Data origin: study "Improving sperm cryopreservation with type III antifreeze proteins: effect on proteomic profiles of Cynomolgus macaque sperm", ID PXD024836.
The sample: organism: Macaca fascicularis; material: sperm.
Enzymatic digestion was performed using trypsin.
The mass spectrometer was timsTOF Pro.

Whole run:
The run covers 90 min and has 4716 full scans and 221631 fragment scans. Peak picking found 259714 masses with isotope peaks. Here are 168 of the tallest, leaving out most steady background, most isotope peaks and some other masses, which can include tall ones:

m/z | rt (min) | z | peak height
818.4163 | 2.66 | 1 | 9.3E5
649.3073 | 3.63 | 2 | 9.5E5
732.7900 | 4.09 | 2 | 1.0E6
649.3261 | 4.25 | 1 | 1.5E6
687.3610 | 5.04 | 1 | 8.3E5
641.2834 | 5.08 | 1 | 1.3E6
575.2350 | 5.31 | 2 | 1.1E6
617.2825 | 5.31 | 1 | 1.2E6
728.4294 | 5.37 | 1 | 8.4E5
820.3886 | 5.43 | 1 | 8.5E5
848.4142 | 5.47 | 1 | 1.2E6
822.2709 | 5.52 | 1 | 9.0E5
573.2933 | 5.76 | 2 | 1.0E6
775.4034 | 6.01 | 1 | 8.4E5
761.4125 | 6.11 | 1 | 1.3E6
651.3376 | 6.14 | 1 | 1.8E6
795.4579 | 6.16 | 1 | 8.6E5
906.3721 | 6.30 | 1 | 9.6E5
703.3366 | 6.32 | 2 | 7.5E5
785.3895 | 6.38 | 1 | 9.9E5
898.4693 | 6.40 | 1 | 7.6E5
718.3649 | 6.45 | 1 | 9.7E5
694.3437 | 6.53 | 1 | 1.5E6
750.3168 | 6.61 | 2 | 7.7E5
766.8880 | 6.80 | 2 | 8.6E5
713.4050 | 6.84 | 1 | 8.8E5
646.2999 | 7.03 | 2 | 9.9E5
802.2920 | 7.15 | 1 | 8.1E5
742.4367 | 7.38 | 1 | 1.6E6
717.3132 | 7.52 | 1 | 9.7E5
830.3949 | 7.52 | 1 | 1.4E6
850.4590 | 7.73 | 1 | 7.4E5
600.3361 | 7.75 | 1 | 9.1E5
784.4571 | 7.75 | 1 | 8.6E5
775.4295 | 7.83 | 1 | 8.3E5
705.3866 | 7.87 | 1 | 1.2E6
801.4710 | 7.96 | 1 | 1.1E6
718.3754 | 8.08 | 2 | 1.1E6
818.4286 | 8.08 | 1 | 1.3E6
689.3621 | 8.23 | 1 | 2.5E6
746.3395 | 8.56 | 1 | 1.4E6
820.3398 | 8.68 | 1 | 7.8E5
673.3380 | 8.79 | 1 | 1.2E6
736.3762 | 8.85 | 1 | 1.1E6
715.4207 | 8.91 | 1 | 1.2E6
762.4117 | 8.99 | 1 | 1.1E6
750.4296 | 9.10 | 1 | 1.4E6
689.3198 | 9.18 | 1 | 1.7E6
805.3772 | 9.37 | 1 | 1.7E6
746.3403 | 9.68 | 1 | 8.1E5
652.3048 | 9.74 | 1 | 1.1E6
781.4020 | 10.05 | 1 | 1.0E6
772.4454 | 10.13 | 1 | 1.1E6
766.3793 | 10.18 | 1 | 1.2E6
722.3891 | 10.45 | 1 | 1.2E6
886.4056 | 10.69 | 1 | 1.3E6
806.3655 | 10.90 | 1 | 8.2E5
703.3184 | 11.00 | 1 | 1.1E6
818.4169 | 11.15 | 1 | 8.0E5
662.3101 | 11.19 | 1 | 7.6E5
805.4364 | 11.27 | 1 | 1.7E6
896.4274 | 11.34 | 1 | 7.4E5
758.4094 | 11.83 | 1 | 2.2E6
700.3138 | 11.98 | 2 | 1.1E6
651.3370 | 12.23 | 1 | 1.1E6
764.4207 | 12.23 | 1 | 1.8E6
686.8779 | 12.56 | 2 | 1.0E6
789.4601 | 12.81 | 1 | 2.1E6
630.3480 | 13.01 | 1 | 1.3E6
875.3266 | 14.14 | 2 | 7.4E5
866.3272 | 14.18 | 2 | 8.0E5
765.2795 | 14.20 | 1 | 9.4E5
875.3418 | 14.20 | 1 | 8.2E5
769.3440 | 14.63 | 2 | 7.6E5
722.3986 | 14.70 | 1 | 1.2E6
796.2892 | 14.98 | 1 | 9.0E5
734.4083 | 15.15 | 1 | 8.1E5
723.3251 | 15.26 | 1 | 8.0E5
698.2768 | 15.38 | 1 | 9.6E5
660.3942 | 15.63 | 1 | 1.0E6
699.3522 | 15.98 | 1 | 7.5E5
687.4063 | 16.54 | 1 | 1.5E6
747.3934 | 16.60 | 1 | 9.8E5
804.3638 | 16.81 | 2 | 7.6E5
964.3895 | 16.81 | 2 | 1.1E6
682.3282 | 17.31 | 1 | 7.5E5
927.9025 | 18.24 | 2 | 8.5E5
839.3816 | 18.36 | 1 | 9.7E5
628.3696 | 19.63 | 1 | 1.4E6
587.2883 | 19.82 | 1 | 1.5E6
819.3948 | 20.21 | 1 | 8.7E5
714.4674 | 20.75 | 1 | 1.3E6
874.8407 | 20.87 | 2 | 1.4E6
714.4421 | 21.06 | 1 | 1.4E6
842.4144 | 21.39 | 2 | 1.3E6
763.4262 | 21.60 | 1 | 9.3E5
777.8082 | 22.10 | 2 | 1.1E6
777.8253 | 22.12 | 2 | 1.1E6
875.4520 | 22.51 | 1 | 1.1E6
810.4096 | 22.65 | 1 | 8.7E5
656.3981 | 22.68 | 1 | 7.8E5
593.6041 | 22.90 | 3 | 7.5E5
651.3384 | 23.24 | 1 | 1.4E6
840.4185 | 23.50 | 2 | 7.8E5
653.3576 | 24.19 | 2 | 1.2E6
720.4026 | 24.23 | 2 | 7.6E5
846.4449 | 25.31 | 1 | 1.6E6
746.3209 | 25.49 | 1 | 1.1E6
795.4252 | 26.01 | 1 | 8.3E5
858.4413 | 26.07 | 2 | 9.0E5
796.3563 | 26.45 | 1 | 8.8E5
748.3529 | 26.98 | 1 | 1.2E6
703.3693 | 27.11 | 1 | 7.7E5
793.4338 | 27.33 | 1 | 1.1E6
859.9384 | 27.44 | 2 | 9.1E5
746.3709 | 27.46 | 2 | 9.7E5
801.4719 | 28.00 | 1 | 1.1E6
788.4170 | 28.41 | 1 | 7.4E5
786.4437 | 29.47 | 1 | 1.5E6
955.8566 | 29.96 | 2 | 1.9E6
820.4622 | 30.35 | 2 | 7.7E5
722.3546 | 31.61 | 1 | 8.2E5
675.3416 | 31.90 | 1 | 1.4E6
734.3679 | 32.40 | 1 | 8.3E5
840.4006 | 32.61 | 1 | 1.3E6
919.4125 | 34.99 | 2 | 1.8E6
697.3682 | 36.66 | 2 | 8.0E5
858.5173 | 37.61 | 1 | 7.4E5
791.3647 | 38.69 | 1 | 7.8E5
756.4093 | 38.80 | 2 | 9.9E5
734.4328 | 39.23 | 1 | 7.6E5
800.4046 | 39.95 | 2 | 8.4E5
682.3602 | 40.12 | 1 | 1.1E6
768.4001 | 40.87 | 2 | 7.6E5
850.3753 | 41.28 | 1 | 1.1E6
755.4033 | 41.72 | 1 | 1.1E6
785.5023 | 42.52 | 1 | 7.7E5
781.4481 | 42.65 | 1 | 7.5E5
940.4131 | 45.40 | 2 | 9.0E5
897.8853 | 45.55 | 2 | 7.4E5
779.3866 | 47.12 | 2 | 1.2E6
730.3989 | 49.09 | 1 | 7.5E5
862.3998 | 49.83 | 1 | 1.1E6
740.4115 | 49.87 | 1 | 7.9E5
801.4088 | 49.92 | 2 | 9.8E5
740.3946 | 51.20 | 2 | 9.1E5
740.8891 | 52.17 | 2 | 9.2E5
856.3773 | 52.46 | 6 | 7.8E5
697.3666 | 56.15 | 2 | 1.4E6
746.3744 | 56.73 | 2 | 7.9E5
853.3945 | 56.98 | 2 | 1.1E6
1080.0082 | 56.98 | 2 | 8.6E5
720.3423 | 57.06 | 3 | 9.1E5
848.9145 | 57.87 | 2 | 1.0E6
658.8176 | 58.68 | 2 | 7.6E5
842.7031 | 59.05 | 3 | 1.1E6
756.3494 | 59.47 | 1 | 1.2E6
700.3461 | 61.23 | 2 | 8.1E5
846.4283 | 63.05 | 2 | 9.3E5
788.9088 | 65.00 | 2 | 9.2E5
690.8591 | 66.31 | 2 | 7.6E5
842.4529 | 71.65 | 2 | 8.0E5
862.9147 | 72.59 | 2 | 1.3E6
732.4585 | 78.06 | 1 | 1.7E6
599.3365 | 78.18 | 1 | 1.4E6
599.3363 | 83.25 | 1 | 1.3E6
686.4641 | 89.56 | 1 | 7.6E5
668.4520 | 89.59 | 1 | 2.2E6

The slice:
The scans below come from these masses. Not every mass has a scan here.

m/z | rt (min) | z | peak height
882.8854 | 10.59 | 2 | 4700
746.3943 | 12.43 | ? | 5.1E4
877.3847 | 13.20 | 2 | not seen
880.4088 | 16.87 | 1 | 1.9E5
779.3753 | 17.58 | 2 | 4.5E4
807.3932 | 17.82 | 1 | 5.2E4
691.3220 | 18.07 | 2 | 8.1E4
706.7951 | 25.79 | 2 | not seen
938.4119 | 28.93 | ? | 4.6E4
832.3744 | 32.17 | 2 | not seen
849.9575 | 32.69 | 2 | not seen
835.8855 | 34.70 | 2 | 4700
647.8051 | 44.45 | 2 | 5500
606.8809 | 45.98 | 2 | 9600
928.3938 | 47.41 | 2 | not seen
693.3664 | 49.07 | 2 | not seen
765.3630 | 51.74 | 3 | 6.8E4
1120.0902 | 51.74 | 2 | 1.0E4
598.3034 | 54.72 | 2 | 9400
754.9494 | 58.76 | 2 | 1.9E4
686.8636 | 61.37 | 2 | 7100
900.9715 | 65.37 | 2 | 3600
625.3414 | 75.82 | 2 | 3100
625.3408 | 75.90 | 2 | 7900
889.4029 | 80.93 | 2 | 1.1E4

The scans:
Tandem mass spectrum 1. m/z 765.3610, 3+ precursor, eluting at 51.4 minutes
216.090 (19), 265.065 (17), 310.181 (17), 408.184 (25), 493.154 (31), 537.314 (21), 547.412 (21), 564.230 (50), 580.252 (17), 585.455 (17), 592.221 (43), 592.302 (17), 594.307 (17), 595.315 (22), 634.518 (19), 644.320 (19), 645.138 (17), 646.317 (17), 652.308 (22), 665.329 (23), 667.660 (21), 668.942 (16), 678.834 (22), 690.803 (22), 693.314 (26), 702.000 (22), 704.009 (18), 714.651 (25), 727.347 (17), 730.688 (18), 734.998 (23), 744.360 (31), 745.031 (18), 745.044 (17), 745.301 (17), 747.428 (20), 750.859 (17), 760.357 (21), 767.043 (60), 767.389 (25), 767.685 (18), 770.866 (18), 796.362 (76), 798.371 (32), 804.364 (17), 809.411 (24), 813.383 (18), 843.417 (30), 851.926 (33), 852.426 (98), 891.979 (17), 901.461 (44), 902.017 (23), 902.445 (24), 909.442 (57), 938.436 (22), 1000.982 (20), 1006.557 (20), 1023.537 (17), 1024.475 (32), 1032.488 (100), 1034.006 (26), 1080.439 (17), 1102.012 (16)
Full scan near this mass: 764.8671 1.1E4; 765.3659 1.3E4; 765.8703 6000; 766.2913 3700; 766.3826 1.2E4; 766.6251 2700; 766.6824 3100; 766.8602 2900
Interpretation: TEDM[Oxidation]VSQLHTNLLGSMLTC[Carbamidomethyl]K
Match confidence: 0.90
Runners-up: none
Fragment assignments: 408.184 is y3; 493.154 is b4; 564.230 is a5; 592.221 is b5; 652.308 is y5; 678.834 is y12-18^2; 693.314 is b12^2; 796.362 is y7; 843.417 is y15-17^2; 851.926 is y15^2; 901.461 is y16^2; 909.442 is y8; 1032.488 is y18^2

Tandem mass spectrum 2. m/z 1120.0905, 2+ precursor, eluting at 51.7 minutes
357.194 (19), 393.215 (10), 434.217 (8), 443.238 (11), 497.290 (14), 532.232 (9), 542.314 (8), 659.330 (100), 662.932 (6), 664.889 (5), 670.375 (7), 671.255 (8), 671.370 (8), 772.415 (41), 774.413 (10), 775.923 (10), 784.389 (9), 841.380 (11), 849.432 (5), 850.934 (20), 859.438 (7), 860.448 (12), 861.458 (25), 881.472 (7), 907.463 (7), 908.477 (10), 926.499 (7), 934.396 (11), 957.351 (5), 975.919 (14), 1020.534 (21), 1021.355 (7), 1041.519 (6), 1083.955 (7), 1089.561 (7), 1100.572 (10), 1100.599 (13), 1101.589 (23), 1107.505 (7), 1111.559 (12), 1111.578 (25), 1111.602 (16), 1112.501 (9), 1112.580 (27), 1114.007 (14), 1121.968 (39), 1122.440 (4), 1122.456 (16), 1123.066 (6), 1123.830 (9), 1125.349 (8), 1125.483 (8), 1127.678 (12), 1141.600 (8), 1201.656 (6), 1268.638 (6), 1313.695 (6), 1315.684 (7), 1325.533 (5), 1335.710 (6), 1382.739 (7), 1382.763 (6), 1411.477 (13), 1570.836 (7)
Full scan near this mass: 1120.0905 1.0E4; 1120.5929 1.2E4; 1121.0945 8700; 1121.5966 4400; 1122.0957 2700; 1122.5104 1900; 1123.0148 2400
Interpretation: SIELVQQQNVQLSLPQATDK
Match confidence: 0.90
Runners-up: none
Fragment assignments: 434.217 is y4; 443.238 is b4; 542.314 is b5; 659.330 is y6; 670.375 is b6; 772.415 is y7; 849.432 is y15^2; 859.438 is y8; 908.477 is b8-18; 926.499 is b8; 1100.599 is y10; 1111.578 is parent-17^2; 1313.695 is y12

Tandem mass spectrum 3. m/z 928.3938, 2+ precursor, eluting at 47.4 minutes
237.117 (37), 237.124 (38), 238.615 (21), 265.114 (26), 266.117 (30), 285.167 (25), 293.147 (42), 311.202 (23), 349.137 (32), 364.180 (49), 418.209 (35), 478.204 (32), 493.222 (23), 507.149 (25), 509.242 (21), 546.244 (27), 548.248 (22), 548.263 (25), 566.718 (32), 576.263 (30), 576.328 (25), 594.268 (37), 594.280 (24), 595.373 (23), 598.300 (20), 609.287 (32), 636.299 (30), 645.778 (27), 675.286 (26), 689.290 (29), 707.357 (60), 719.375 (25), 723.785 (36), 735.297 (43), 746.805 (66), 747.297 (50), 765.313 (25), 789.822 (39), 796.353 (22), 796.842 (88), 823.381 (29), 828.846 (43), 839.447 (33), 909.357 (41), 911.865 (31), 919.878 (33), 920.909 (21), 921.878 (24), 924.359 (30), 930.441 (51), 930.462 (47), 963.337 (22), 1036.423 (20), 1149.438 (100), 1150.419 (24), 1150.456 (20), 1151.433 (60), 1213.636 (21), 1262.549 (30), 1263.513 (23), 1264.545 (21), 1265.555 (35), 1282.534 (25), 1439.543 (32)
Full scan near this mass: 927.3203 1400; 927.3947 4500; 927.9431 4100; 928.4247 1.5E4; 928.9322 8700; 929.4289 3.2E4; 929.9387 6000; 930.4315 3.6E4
Interpretation: TYVTELNNDMEMMHK
Match confidence: 0.55
Runners-up: other, 0.45
Fragment assignments: 237.124 is a2; 265.114 is b2; 364.180 is b3; 493.222 is internal YVTE; 507.149 is internal DMEM; 546.244 is y4; 566.718 is y9-17^2; 576.263 is b5-18; 594.280 is b5; 675.286 is y5; 707.357 is b6; 746.805 is y12^2; 796.353 is y13^2; 919.878 is parent-17^2; 1149.438 is y9; 1262.549 is y10

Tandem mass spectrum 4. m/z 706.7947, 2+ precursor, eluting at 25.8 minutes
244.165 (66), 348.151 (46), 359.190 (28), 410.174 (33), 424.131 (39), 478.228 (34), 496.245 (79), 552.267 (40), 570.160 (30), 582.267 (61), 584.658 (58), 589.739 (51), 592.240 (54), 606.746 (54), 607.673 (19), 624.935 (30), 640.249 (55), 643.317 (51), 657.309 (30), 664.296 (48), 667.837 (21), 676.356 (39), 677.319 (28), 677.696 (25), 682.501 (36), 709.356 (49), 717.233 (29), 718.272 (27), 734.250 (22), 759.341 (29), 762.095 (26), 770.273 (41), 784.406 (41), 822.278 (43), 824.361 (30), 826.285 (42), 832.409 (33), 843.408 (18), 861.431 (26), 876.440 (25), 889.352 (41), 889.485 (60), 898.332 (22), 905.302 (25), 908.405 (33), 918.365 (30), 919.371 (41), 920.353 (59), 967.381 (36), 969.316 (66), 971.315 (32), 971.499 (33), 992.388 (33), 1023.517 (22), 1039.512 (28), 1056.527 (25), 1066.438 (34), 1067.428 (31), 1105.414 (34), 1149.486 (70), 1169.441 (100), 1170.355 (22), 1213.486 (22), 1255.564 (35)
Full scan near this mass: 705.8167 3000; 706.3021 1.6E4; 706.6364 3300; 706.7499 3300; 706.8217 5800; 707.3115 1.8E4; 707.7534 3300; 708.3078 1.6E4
Interpretation: SLM[Oxidation]FC[Carbamidomethyl]DFHDPK
Match confidence: 0.99
Runners-up: none
Fragment assignments: 244.165 is y2; 348.151 is b3; 359.190 is y3; 496.245 is y4; 606.746 is y9^2; 643.317 is y5; 770.273 is b6; 918.365 is y7; 1169.441 is b9

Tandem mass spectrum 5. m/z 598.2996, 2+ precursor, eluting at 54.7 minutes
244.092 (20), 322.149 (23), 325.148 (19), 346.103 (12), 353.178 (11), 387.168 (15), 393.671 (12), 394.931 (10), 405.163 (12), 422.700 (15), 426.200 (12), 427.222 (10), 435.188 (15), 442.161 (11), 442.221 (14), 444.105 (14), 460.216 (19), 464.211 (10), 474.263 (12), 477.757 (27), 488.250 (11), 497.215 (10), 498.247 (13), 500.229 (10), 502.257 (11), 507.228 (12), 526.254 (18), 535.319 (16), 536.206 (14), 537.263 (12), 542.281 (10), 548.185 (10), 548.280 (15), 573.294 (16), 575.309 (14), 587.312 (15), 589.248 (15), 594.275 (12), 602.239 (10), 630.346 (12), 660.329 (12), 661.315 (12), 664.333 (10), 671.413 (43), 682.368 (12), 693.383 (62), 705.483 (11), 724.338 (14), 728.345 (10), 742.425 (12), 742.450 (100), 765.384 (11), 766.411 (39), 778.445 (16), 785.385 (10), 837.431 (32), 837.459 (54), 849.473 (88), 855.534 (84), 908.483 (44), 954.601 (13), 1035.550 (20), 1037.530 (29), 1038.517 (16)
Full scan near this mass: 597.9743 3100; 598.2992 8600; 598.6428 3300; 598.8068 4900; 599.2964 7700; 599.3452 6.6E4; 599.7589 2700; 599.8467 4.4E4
Interpretation: SAEAAFDMLLK
Match confidence: 0.90
Runners-up: none
Fragment assignments: 766.411 is y6; 837.459 is y7; 908.483 is y8; 1037.530 is y9

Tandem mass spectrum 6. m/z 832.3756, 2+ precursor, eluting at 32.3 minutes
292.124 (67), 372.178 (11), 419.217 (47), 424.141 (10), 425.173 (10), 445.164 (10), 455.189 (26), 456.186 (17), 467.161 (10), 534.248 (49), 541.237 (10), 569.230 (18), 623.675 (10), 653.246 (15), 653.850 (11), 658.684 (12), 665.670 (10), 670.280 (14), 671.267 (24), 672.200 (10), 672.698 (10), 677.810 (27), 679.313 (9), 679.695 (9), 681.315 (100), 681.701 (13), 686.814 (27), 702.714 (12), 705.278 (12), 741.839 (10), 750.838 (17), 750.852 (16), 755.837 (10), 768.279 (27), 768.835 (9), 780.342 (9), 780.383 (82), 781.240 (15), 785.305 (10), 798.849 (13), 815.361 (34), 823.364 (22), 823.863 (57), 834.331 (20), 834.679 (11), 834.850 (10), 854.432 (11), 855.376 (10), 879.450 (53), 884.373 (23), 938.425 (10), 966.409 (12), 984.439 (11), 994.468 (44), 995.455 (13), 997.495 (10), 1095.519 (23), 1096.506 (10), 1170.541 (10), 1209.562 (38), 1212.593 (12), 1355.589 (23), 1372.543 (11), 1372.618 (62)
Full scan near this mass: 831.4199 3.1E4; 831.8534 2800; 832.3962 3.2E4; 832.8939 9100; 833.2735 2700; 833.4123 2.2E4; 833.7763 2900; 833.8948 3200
Interpretation: YQYNTDVVFDSQGK
Match confidence: 0.99
Runners-up: none
Fragment assignments: 292.124 is b2; 419.217 is y4; 455.189 is b3; 534.248 is y5; 541.237 is a4; 569.230 is b4; 653.246 is b5-17; 670.280 is b5; 677.810 is y12-18^2; 681.315 is y6; 686.814 is y12^2; 741.839 is y13-18^2; 750.852 is y13^2; 768.279 is b6-17; 780.383 is y7; 785.305 is b6; 823.364 is parent-18^2; 823.863 is parent-17^2; 879.450 is y8; 884.373 is b7; 966.409 is b8-17; 994.468 is y9; 1095.519 is y10; 1209.562 is y11; 1355.589 is y12-17; 1372.618 is y12

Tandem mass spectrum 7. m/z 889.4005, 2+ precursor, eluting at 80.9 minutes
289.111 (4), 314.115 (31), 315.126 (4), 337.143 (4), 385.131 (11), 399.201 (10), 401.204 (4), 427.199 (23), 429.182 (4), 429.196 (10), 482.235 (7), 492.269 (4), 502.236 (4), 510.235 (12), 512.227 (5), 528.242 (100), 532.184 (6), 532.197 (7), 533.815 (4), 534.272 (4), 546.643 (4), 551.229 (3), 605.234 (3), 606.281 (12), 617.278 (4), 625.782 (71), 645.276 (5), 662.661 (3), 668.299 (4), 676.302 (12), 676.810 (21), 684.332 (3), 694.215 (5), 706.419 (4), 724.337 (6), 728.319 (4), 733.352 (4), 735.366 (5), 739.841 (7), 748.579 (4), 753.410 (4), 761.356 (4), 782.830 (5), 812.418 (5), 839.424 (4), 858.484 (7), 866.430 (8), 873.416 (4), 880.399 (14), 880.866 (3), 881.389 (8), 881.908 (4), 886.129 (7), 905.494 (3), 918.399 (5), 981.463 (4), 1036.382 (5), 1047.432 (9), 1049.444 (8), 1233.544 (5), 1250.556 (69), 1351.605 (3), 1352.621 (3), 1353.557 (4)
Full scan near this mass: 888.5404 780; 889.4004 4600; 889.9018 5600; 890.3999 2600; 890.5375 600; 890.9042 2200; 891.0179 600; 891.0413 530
Interpretation: C[Pyro-carbamidomethyl]GILTPGDDFLC[Carbamidomethyl]LEGK
Match confidence: 0.40
Runners-up: other, 0.60
Fragment assignments: 314.115 is b3; 385.131 is internal PGDD; 399.201 is a4; 427.199 is b4; 482.235 is y8-18^2; 510.235 is b5-18; 528.242 is b5; 532.197 is internal PGDDF; 606.281 is y5; 617.278 is y11-17^2; 625.782 is y11^2; 645.276 is internal PGDDFL; 676.302 is y12^2; 724.337 is y13-17^2; 866.430 is y7; 880.399 is parent-18^2; 981.463 is y8; 1233.544 is y11-17; 1250.556 is y11; 1351.605 is y12

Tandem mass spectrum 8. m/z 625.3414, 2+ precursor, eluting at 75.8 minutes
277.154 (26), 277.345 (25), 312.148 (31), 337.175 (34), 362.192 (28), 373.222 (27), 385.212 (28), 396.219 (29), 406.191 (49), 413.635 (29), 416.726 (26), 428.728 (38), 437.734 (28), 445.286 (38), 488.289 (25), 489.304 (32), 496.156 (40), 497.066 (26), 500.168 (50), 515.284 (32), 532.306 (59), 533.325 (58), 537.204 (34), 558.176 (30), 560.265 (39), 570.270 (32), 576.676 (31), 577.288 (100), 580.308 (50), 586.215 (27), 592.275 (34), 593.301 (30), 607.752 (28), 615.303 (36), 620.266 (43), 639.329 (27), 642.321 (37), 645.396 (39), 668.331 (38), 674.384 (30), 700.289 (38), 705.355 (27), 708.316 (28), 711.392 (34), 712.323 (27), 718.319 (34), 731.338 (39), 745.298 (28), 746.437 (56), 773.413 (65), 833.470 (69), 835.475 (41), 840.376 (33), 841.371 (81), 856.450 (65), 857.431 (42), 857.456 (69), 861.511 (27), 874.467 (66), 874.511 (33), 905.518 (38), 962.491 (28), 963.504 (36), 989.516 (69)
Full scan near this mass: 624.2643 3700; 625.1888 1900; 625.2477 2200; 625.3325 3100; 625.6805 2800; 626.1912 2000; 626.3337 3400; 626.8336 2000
Interpretation: YLEK[Carbamyl]PVTMLL
Match confidence: 0.90
Runners-up: none
Fragment assignments: 277.154 is b2; 406.191 is b3; 428.728 is b7-18^2; 437.734 is b7^2; 560.265 is b4-17; 577.288 is b4; 773.413 is b6; 856.450 is b7-18; 857.431 is b7-17; 857.456 is b7-18 isotope; 874.467 is b7

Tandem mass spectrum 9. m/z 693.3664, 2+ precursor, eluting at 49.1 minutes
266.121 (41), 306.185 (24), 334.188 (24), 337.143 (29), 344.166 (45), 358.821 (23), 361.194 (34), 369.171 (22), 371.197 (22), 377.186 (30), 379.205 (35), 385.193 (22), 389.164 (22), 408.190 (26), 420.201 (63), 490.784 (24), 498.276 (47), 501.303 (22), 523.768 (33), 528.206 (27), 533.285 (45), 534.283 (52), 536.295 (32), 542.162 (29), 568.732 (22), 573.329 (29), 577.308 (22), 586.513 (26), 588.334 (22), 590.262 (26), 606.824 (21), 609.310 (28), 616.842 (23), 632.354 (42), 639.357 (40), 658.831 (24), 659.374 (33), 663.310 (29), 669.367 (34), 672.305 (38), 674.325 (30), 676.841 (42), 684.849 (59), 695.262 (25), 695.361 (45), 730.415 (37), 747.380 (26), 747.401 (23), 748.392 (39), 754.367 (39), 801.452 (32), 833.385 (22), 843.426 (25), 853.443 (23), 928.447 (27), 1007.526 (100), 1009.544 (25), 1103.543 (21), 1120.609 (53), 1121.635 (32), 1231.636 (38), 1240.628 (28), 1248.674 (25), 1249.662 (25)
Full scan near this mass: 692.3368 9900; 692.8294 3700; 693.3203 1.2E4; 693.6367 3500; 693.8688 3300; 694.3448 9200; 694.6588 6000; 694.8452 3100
Interpretation: HQLFLDVLDGTK
Match confidence: 0.99
Runners-up: none
Fragment assignments: 266.121 is b2; 361.194 is b3-18; 379.205 is b3; 420.201 is y4; 533.285 is y5; 632.354 is y6; 639.357 is b5; 684.849 is parent-17^2; 747.380 is y7; 754.367 is b6; 843.426 is y8-17; 853.443 is b7; 1007.526 is y9; 1120.609 is y10; 1231.636 is y11-17; 1248.674 is y11

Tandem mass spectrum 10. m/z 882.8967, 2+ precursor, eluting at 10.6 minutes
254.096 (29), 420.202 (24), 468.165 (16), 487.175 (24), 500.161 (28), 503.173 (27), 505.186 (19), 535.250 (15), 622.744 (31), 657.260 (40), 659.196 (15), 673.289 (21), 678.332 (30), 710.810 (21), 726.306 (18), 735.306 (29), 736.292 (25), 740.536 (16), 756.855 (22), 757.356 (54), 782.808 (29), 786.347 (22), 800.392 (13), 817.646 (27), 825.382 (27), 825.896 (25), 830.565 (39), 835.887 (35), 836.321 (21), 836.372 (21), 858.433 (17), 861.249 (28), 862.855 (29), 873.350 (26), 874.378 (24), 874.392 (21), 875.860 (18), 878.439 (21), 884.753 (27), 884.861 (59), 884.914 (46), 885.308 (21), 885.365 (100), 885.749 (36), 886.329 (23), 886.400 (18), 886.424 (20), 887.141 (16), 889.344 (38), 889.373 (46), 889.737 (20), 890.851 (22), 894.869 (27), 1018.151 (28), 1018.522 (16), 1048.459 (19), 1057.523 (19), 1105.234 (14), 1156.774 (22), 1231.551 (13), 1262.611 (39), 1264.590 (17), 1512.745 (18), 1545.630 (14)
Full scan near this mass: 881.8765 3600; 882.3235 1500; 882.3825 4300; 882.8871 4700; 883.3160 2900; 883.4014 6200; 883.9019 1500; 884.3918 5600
Interpretation: no confident match

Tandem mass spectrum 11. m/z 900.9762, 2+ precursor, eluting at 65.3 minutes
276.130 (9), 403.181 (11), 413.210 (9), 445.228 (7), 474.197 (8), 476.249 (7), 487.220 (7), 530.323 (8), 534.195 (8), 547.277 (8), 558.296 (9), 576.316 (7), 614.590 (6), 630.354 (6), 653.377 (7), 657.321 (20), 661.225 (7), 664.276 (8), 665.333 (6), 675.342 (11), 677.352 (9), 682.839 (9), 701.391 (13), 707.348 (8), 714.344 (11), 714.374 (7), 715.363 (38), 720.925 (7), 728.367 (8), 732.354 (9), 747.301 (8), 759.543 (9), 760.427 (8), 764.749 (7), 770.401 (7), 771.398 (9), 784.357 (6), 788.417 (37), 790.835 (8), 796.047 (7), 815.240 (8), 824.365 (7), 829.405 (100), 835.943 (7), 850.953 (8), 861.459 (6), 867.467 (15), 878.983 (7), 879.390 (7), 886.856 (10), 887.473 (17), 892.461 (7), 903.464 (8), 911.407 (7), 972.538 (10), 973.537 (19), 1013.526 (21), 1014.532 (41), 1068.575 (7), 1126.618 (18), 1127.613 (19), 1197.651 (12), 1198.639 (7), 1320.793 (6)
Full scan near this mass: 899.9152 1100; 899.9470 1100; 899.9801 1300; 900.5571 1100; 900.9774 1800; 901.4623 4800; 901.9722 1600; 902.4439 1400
Interpretation: GSAIFQALLANPEGSGLR
Match confidence: 0.90
Runners-up: none
Fragment assignments: 476.249 is b5; 657.321 is b7-18; 675.342 is b7; 715.363 is y7; 728.367 is y14-17^2; 760.427 is a8; 770.401 is b8-18; 771.398 is b8-17; 788.417 is b8; 829.405 is y8; 892.461 is parent-17^2; 972.538 is b10; 1013.526 is y10; 1068.575 is b11-18; 1126.618 is y11; 1127.613 is y11 isotope; 1197.651 is y12

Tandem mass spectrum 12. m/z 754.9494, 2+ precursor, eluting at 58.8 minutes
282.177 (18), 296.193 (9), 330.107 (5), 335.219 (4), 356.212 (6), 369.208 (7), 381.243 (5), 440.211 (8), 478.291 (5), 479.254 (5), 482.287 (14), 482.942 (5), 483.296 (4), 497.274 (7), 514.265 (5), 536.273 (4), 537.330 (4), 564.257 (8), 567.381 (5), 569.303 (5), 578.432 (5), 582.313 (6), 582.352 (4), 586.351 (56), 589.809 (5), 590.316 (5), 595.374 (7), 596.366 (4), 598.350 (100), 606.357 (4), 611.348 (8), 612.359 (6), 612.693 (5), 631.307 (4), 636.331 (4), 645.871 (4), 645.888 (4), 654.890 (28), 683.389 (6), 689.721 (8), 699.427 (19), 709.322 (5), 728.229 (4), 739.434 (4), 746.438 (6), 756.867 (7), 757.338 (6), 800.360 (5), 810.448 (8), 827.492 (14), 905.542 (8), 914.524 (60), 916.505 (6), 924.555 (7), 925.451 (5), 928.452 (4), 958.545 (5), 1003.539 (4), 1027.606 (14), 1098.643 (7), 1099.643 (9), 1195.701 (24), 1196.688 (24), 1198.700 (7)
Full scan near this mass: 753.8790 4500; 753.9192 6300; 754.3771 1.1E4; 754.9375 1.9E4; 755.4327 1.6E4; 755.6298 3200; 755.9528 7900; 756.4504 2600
Interpretation: VTLPAISQIPGVSVK
Match confidence: 0.99
Runners-up: none
Fragment assignments: 282.177 is internal LPA; 296.193 is b3-18; 369.208 is internal PAIS; 567.381 is a6; 586.351 is y6; 595.374 is b6; 598.350 is y12^2; 645.888 is y13-18^2; 654.890 is y13^2; 746.438 is parent-17^2; 827.492 is y8; 905.542 is b9-18; 914.524 is y9; 1027.606 is y10; 1098.643 is y11; 1099.643 is y11 isotope; 1195.701 is y12

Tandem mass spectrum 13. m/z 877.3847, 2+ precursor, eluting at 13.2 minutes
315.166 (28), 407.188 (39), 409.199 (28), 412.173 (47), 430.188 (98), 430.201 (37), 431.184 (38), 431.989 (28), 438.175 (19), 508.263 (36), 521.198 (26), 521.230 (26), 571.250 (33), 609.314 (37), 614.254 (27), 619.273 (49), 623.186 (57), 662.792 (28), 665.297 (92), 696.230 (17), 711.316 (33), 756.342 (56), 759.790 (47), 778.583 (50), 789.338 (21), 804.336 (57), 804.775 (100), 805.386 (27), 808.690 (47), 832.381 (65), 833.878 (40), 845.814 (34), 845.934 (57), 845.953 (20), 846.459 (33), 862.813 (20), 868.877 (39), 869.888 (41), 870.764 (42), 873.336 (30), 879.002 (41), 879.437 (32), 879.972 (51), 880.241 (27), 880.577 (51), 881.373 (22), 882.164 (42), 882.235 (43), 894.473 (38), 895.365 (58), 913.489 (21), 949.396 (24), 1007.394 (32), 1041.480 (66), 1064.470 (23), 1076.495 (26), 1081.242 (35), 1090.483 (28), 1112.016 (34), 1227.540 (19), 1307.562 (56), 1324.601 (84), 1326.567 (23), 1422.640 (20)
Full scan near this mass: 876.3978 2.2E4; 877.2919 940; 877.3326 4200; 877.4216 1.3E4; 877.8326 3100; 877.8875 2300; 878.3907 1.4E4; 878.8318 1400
Interpretation: AKDDPHAC[Carbamidomethyl]YSTVFDK
Match confidence: 0.99
Runners-up: none
Fragment assignments: 315.166 is b3; 409.199 is y3; 412.173 is b4-18; 430.188 is b4; 508.263 is y4; 521.198 is b9-17^2; 609.314 is y5; 662.792 is y11^2; 711.316 is y12-18^2; 804.336 is b14^2; 868.877 is parent-17^2; 895.365 is b8; 1090.483 is y9; 1227.540 is y10; 1307.562 is y11-17; 1324.601 is y11

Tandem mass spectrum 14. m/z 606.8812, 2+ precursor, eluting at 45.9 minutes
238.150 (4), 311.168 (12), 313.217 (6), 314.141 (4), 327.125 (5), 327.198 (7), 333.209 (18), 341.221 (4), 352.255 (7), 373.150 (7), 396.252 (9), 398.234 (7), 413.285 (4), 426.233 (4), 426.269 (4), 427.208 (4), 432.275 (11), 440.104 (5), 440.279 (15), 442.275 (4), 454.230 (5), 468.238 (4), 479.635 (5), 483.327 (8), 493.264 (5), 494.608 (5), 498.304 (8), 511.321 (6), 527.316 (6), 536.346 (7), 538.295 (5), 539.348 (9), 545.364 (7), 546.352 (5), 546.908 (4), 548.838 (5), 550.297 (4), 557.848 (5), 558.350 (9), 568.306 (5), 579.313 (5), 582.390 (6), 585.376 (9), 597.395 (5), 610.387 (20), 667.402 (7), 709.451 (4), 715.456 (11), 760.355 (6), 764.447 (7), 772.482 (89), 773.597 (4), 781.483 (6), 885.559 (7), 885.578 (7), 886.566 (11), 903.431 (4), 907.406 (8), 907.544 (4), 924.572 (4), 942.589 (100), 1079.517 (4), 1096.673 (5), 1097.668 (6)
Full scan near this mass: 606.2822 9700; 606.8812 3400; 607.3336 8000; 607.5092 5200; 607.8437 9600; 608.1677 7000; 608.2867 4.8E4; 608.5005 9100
Interpretation: VK[Carbamyl]GLGGLIVVSK
Match confidence: 0.75
Runners-up: [Carbamyl]-VKGLGGLIVVSK, 0.15
Fragment assignments (best match): 311.168 is b3-17; 333.209 is y3; 432.275 is y4; 498.304 is b5; 538.295 is b6-17; 545.364 is y5; 548.838 is y11-17^2; 715.456 is y7; 764.447 is b8-17; 772.482 is y8; 781.483 is b8; 885.578 is y9; 924.572 is y10-18; 942.589 is y10; 1096.673 is y11-17; 1097.668 is y11-17 isotope

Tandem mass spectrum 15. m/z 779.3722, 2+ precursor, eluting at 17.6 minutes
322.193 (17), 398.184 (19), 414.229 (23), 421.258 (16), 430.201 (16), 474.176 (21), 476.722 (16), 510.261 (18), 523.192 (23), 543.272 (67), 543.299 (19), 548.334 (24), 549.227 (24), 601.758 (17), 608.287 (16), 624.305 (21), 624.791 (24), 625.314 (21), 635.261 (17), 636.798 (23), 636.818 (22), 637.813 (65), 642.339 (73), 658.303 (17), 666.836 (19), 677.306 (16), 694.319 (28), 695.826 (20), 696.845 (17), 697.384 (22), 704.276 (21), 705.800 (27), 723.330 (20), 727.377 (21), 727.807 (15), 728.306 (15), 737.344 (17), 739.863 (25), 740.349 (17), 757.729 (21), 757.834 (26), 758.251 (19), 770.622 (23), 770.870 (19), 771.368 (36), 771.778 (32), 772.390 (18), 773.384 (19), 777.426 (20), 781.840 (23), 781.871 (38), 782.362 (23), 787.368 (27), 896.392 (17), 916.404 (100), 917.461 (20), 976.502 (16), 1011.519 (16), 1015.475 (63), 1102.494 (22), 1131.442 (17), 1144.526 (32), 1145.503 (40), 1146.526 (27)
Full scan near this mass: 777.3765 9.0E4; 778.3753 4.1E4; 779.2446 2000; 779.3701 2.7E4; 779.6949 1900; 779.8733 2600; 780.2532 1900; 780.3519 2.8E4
Interpretation: IGDKEVEYNTSFR
Match confidence: 0.99
Runners-up: none
Fragment assignments: 414.229 is b4; 510.261 is y4; 543.272 is b5; 624.305 is y5; 625.314 is b6-17; 636.818 is y10^2; 642.339 is b6; 694.319 is y11^2; 770.870 is parent-17^2; 771.368 is b7; 787.368 is y6; 916.404 is y7; 1015.475 is y8; 1144.526 is y9

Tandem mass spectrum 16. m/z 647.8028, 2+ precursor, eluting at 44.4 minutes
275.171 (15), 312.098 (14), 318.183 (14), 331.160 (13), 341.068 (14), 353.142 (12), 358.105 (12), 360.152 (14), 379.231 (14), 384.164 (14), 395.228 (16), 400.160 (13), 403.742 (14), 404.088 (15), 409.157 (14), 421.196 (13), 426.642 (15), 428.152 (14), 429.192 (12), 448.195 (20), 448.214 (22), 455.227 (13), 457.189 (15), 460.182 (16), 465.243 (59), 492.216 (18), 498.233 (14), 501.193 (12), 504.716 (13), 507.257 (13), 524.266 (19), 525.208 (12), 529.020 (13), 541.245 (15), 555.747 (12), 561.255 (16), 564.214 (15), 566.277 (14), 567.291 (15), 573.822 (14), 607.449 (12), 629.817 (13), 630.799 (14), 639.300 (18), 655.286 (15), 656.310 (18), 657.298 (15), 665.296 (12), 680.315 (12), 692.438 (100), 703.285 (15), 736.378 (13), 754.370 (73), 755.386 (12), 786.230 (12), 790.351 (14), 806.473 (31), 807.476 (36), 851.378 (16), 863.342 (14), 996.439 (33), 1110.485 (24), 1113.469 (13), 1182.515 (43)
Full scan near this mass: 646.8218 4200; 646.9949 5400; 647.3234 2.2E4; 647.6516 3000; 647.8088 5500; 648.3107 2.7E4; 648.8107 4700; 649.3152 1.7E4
Interpretation: no reliable match

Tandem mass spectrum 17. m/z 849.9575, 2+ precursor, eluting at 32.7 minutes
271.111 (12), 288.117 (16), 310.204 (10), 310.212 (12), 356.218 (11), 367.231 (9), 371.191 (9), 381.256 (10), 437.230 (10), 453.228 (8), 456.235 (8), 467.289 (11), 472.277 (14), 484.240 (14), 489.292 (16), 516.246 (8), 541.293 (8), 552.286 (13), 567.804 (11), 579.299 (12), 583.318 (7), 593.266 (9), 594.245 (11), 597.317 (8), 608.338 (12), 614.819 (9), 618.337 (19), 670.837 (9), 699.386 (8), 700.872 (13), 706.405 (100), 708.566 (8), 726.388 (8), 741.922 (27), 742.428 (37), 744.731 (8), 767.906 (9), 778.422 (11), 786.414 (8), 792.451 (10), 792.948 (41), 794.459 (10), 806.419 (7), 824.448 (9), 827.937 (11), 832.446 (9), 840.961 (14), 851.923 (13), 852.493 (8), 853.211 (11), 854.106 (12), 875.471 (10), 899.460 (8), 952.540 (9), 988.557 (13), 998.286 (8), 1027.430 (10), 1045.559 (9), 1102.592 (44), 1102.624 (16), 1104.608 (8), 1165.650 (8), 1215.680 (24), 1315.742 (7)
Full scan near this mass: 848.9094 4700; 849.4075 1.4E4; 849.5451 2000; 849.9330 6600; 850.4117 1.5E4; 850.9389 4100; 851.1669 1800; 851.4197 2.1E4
Interpretation: DTAPVLGGLKEEQITK
Match confidence: 0.99
Runners-up: none
Fragment assignments: 288.117 is b3; 310.212 is internal PVL; 367.231 is internal PVLG; 371.191 is internal EQI; 472.277 is y4-17; 484.240 is b5; 489.292 is y4; 541.293 is b11^2; 579.299 is b6-18; 597.317 is b6; 608.338 is y11^2; 618.337 is y5; 706.405 is y13^2; 726.388 is b14^2; 741.922 is y14^2; 742.428 is y14^2 isotope; 767.906 is b15-18^2; 792.451 is y15^2; 806.419 is b9-18; 824.448 is b9; 840.961 is parent-18^2; 875.471 is y7; 952.540 is b10; 988.557 is y8; 1102.624 is y10; 1215.680 is y11

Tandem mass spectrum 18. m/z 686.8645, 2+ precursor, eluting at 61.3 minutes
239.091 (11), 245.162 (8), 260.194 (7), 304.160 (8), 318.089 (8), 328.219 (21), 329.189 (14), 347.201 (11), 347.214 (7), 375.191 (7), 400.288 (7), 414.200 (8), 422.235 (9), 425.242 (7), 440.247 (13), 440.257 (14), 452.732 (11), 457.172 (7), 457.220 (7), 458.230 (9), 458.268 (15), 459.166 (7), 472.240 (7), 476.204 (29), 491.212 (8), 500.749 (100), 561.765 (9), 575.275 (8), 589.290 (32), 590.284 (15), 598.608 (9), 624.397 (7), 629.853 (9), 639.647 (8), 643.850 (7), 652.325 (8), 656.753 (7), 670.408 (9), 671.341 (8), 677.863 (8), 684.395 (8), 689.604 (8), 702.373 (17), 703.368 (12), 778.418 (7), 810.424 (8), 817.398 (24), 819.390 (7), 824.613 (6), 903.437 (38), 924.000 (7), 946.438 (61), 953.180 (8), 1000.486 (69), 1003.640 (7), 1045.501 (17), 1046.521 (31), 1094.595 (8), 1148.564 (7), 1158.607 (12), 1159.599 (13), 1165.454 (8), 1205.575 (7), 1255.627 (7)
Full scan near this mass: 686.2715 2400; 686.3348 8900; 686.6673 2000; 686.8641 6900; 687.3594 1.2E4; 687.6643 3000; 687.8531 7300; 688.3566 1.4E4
Interpretation: TLLVEDILGDER
Match confidence: 0.99
Runners-up: none
Fragment assignments: 304.160 is y2; 328.219 is b3; 476.204 is y4; 589.290 is y5; 677.863 is parent-18^2; 702.373 is y6; 817.398 is y7; 946.438 is y8; 1045.501 is y9

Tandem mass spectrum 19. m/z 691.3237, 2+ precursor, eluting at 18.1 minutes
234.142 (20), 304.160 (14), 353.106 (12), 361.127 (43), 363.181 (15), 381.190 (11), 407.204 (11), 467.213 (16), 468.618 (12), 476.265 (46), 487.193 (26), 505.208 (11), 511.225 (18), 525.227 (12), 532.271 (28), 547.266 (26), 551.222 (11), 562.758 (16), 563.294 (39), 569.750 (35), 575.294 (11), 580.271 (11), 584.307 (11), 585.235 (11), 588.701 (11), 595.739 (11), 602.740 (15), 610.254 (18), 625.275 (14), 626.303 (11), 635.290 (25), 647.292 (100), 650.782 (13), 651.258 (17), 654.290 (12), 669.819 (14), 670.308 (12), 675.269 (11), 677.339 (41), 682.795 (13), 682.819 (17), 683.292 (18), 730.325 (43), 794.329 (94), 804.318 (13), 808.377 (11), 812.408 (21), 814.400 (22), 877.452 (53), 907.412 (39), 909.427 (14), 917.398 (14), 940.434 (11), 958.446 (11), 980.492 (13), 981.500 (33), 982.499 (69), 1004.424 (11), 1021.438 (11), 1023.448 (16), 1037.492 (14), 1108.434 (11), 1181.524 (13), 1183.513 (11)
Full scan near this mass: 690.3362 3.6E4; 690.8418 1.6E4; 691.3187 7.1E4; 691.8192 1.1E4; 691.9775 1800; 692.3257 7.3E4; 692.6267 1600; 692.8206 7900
Interpretation: LSGSC[Carbamidomethyl]SLNSLESK
Match confidence: 0.99
Runners-up: none
Fragment assignments: 234.142 is y2; 363.181 is y3; 476.265 is y4; 487.193 is b5-18; 505.208 is b5; 562.758 is y10^2; 563.294 is y5; 677.339 is y6; 682.819 is parent-17^2; 877.452 is y8; 1037.492 is y9; 1181.524 is y11

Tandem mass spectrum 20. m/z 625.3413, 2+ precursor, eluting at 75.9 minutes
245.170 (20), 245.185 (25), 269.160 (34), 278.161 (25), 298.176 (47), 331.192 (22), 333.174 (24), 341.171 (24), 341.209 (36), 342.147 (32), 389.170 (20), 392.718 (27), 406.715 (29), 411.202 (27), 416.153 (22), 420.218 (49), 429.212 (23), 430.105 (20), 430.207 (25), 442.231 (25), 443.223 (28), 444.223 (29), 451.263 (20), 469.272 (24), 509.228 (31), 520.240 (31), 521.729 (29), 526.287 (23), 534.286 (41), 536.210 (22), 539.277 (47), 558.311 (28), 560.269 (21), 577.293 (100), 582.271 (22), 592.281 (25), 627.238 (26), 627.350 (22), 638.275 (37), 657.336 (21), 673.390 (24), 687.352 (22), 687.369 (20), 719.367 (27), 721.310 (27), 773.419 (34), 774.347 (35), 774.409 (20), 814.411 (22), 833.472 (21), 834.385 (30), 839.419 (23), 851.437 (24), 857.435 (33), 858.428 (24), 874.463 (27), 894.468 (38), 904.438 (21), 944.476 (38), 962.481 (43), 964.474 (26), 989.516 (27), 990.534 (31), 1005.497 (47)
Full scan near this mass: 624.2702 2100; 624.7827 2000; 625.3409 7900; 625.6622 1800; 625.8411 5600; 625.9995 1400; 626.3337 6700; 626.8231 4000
Interpretation: YLEK[Carbamyl]PVTMLL
Match confidence: 0.40
Runners-up: other, 0.60
Fragment assignments: 245.185 is y2; 560.269 is b4-17; 577.293 is b4; 673.390 is y6; 773.419 is b6; 857.435 is b7-17; 874.463 is b7; 1005.497 is b8

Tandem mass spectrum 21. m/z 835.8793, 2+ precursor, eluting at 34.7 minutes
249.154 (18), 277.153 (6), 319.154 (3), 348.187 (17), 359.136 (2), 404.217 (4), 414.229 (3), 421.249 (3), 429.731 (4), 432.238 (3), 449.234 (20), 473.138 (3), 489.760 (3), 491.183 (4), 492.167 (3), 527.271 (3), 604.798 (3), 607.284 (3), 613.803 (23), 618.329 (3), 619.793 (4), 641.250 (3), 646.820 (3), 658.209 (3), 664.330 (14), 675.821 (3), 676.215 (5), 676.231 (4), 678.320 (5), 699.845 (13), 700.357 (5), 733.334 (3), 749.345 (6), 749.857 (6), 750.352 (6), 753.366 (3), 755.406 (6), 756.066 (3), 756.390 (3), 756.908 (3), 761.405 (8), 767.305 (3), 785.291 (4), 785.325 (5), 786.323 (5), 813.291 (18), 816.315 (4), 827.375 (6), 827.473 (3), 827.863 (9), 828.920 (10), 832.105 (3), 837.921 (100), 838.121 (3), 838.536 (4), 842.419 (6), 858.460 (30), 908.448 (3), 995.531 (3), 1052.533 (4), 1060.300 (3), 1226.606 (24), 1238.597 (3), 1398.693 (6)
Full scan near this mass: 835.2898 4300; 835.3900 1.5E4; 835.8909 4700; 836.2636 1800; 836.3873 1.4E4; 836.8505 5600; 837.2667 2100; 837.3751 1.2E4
Interpretation: [Acetyl]-MMQGEGHPSASLIDR
Match confidence: 0.90
Runners-up: none
Fragment assignments: 429.731 is y8^2; 676.231 is b6; 749.345 is y14^2; 761.405 is y7; 785.291 is a7; 813.291 is b7; 858.460 is y8; 1052.533 is y10; 1238.597 is y12

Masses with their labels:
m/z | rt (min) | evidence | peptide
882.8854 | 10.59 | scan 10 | no label
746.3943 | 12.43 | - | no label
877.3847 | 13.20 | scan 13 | AKDDPHAC[Carbamidomethyl]YSTVFDK
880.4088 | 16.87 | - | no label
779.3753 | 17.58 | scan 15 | IGDKEVEYNTSFR
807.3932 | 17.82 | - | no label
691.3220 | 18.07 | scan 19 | LSGSC[Carbamidomethyl]SLNSLESK
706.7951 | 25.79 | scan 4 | SLM[Oxidation]FC[Carbamidomethyl]DFHDPK
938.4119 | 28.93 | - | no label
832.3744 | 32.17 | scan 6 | YQYNTDVVFDSQGK
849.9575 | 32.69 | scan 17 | DTAPVLGGLKEEQITK
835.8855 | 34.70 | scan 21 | [Acetyl]-MMQGEGHPSASLIDR
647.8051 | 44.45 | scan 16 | no label
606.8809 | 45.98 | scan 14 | VK[Carbamyl]GLGGLIVVSK (site uncertain)
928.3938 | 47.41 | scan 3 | TYVTELNNDMEMMHK (uncertain)
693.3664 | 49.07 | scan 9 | HQLFLDVLDGTK
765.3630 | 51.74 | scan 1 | TEDM[Oxidation]VSQLHTNLLGSMLTC[Carbamidomethyl]K
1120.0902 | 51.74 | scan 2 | SIELVQQQNVQLSLPQATDK
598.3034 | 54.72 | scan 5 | SAEAAFDMLLK
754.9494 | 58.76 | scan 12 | VTLPAISQIPGVSVK
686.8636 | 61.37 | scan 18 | TLLVEDILGDER
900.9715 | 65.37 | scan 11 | GSAIFQALLANPEGSGLR
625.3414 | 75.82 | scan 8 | YLEK[Carbamyl]PVTMLL
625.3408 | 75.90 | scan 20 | YLEK[Carbamyl]PVTMLL (only a guess)
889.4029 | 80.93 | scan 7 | C[Pyro-carbamidomethyl]GILTPGDDFLC[Carbamidomethyl]LEGK (only a guess)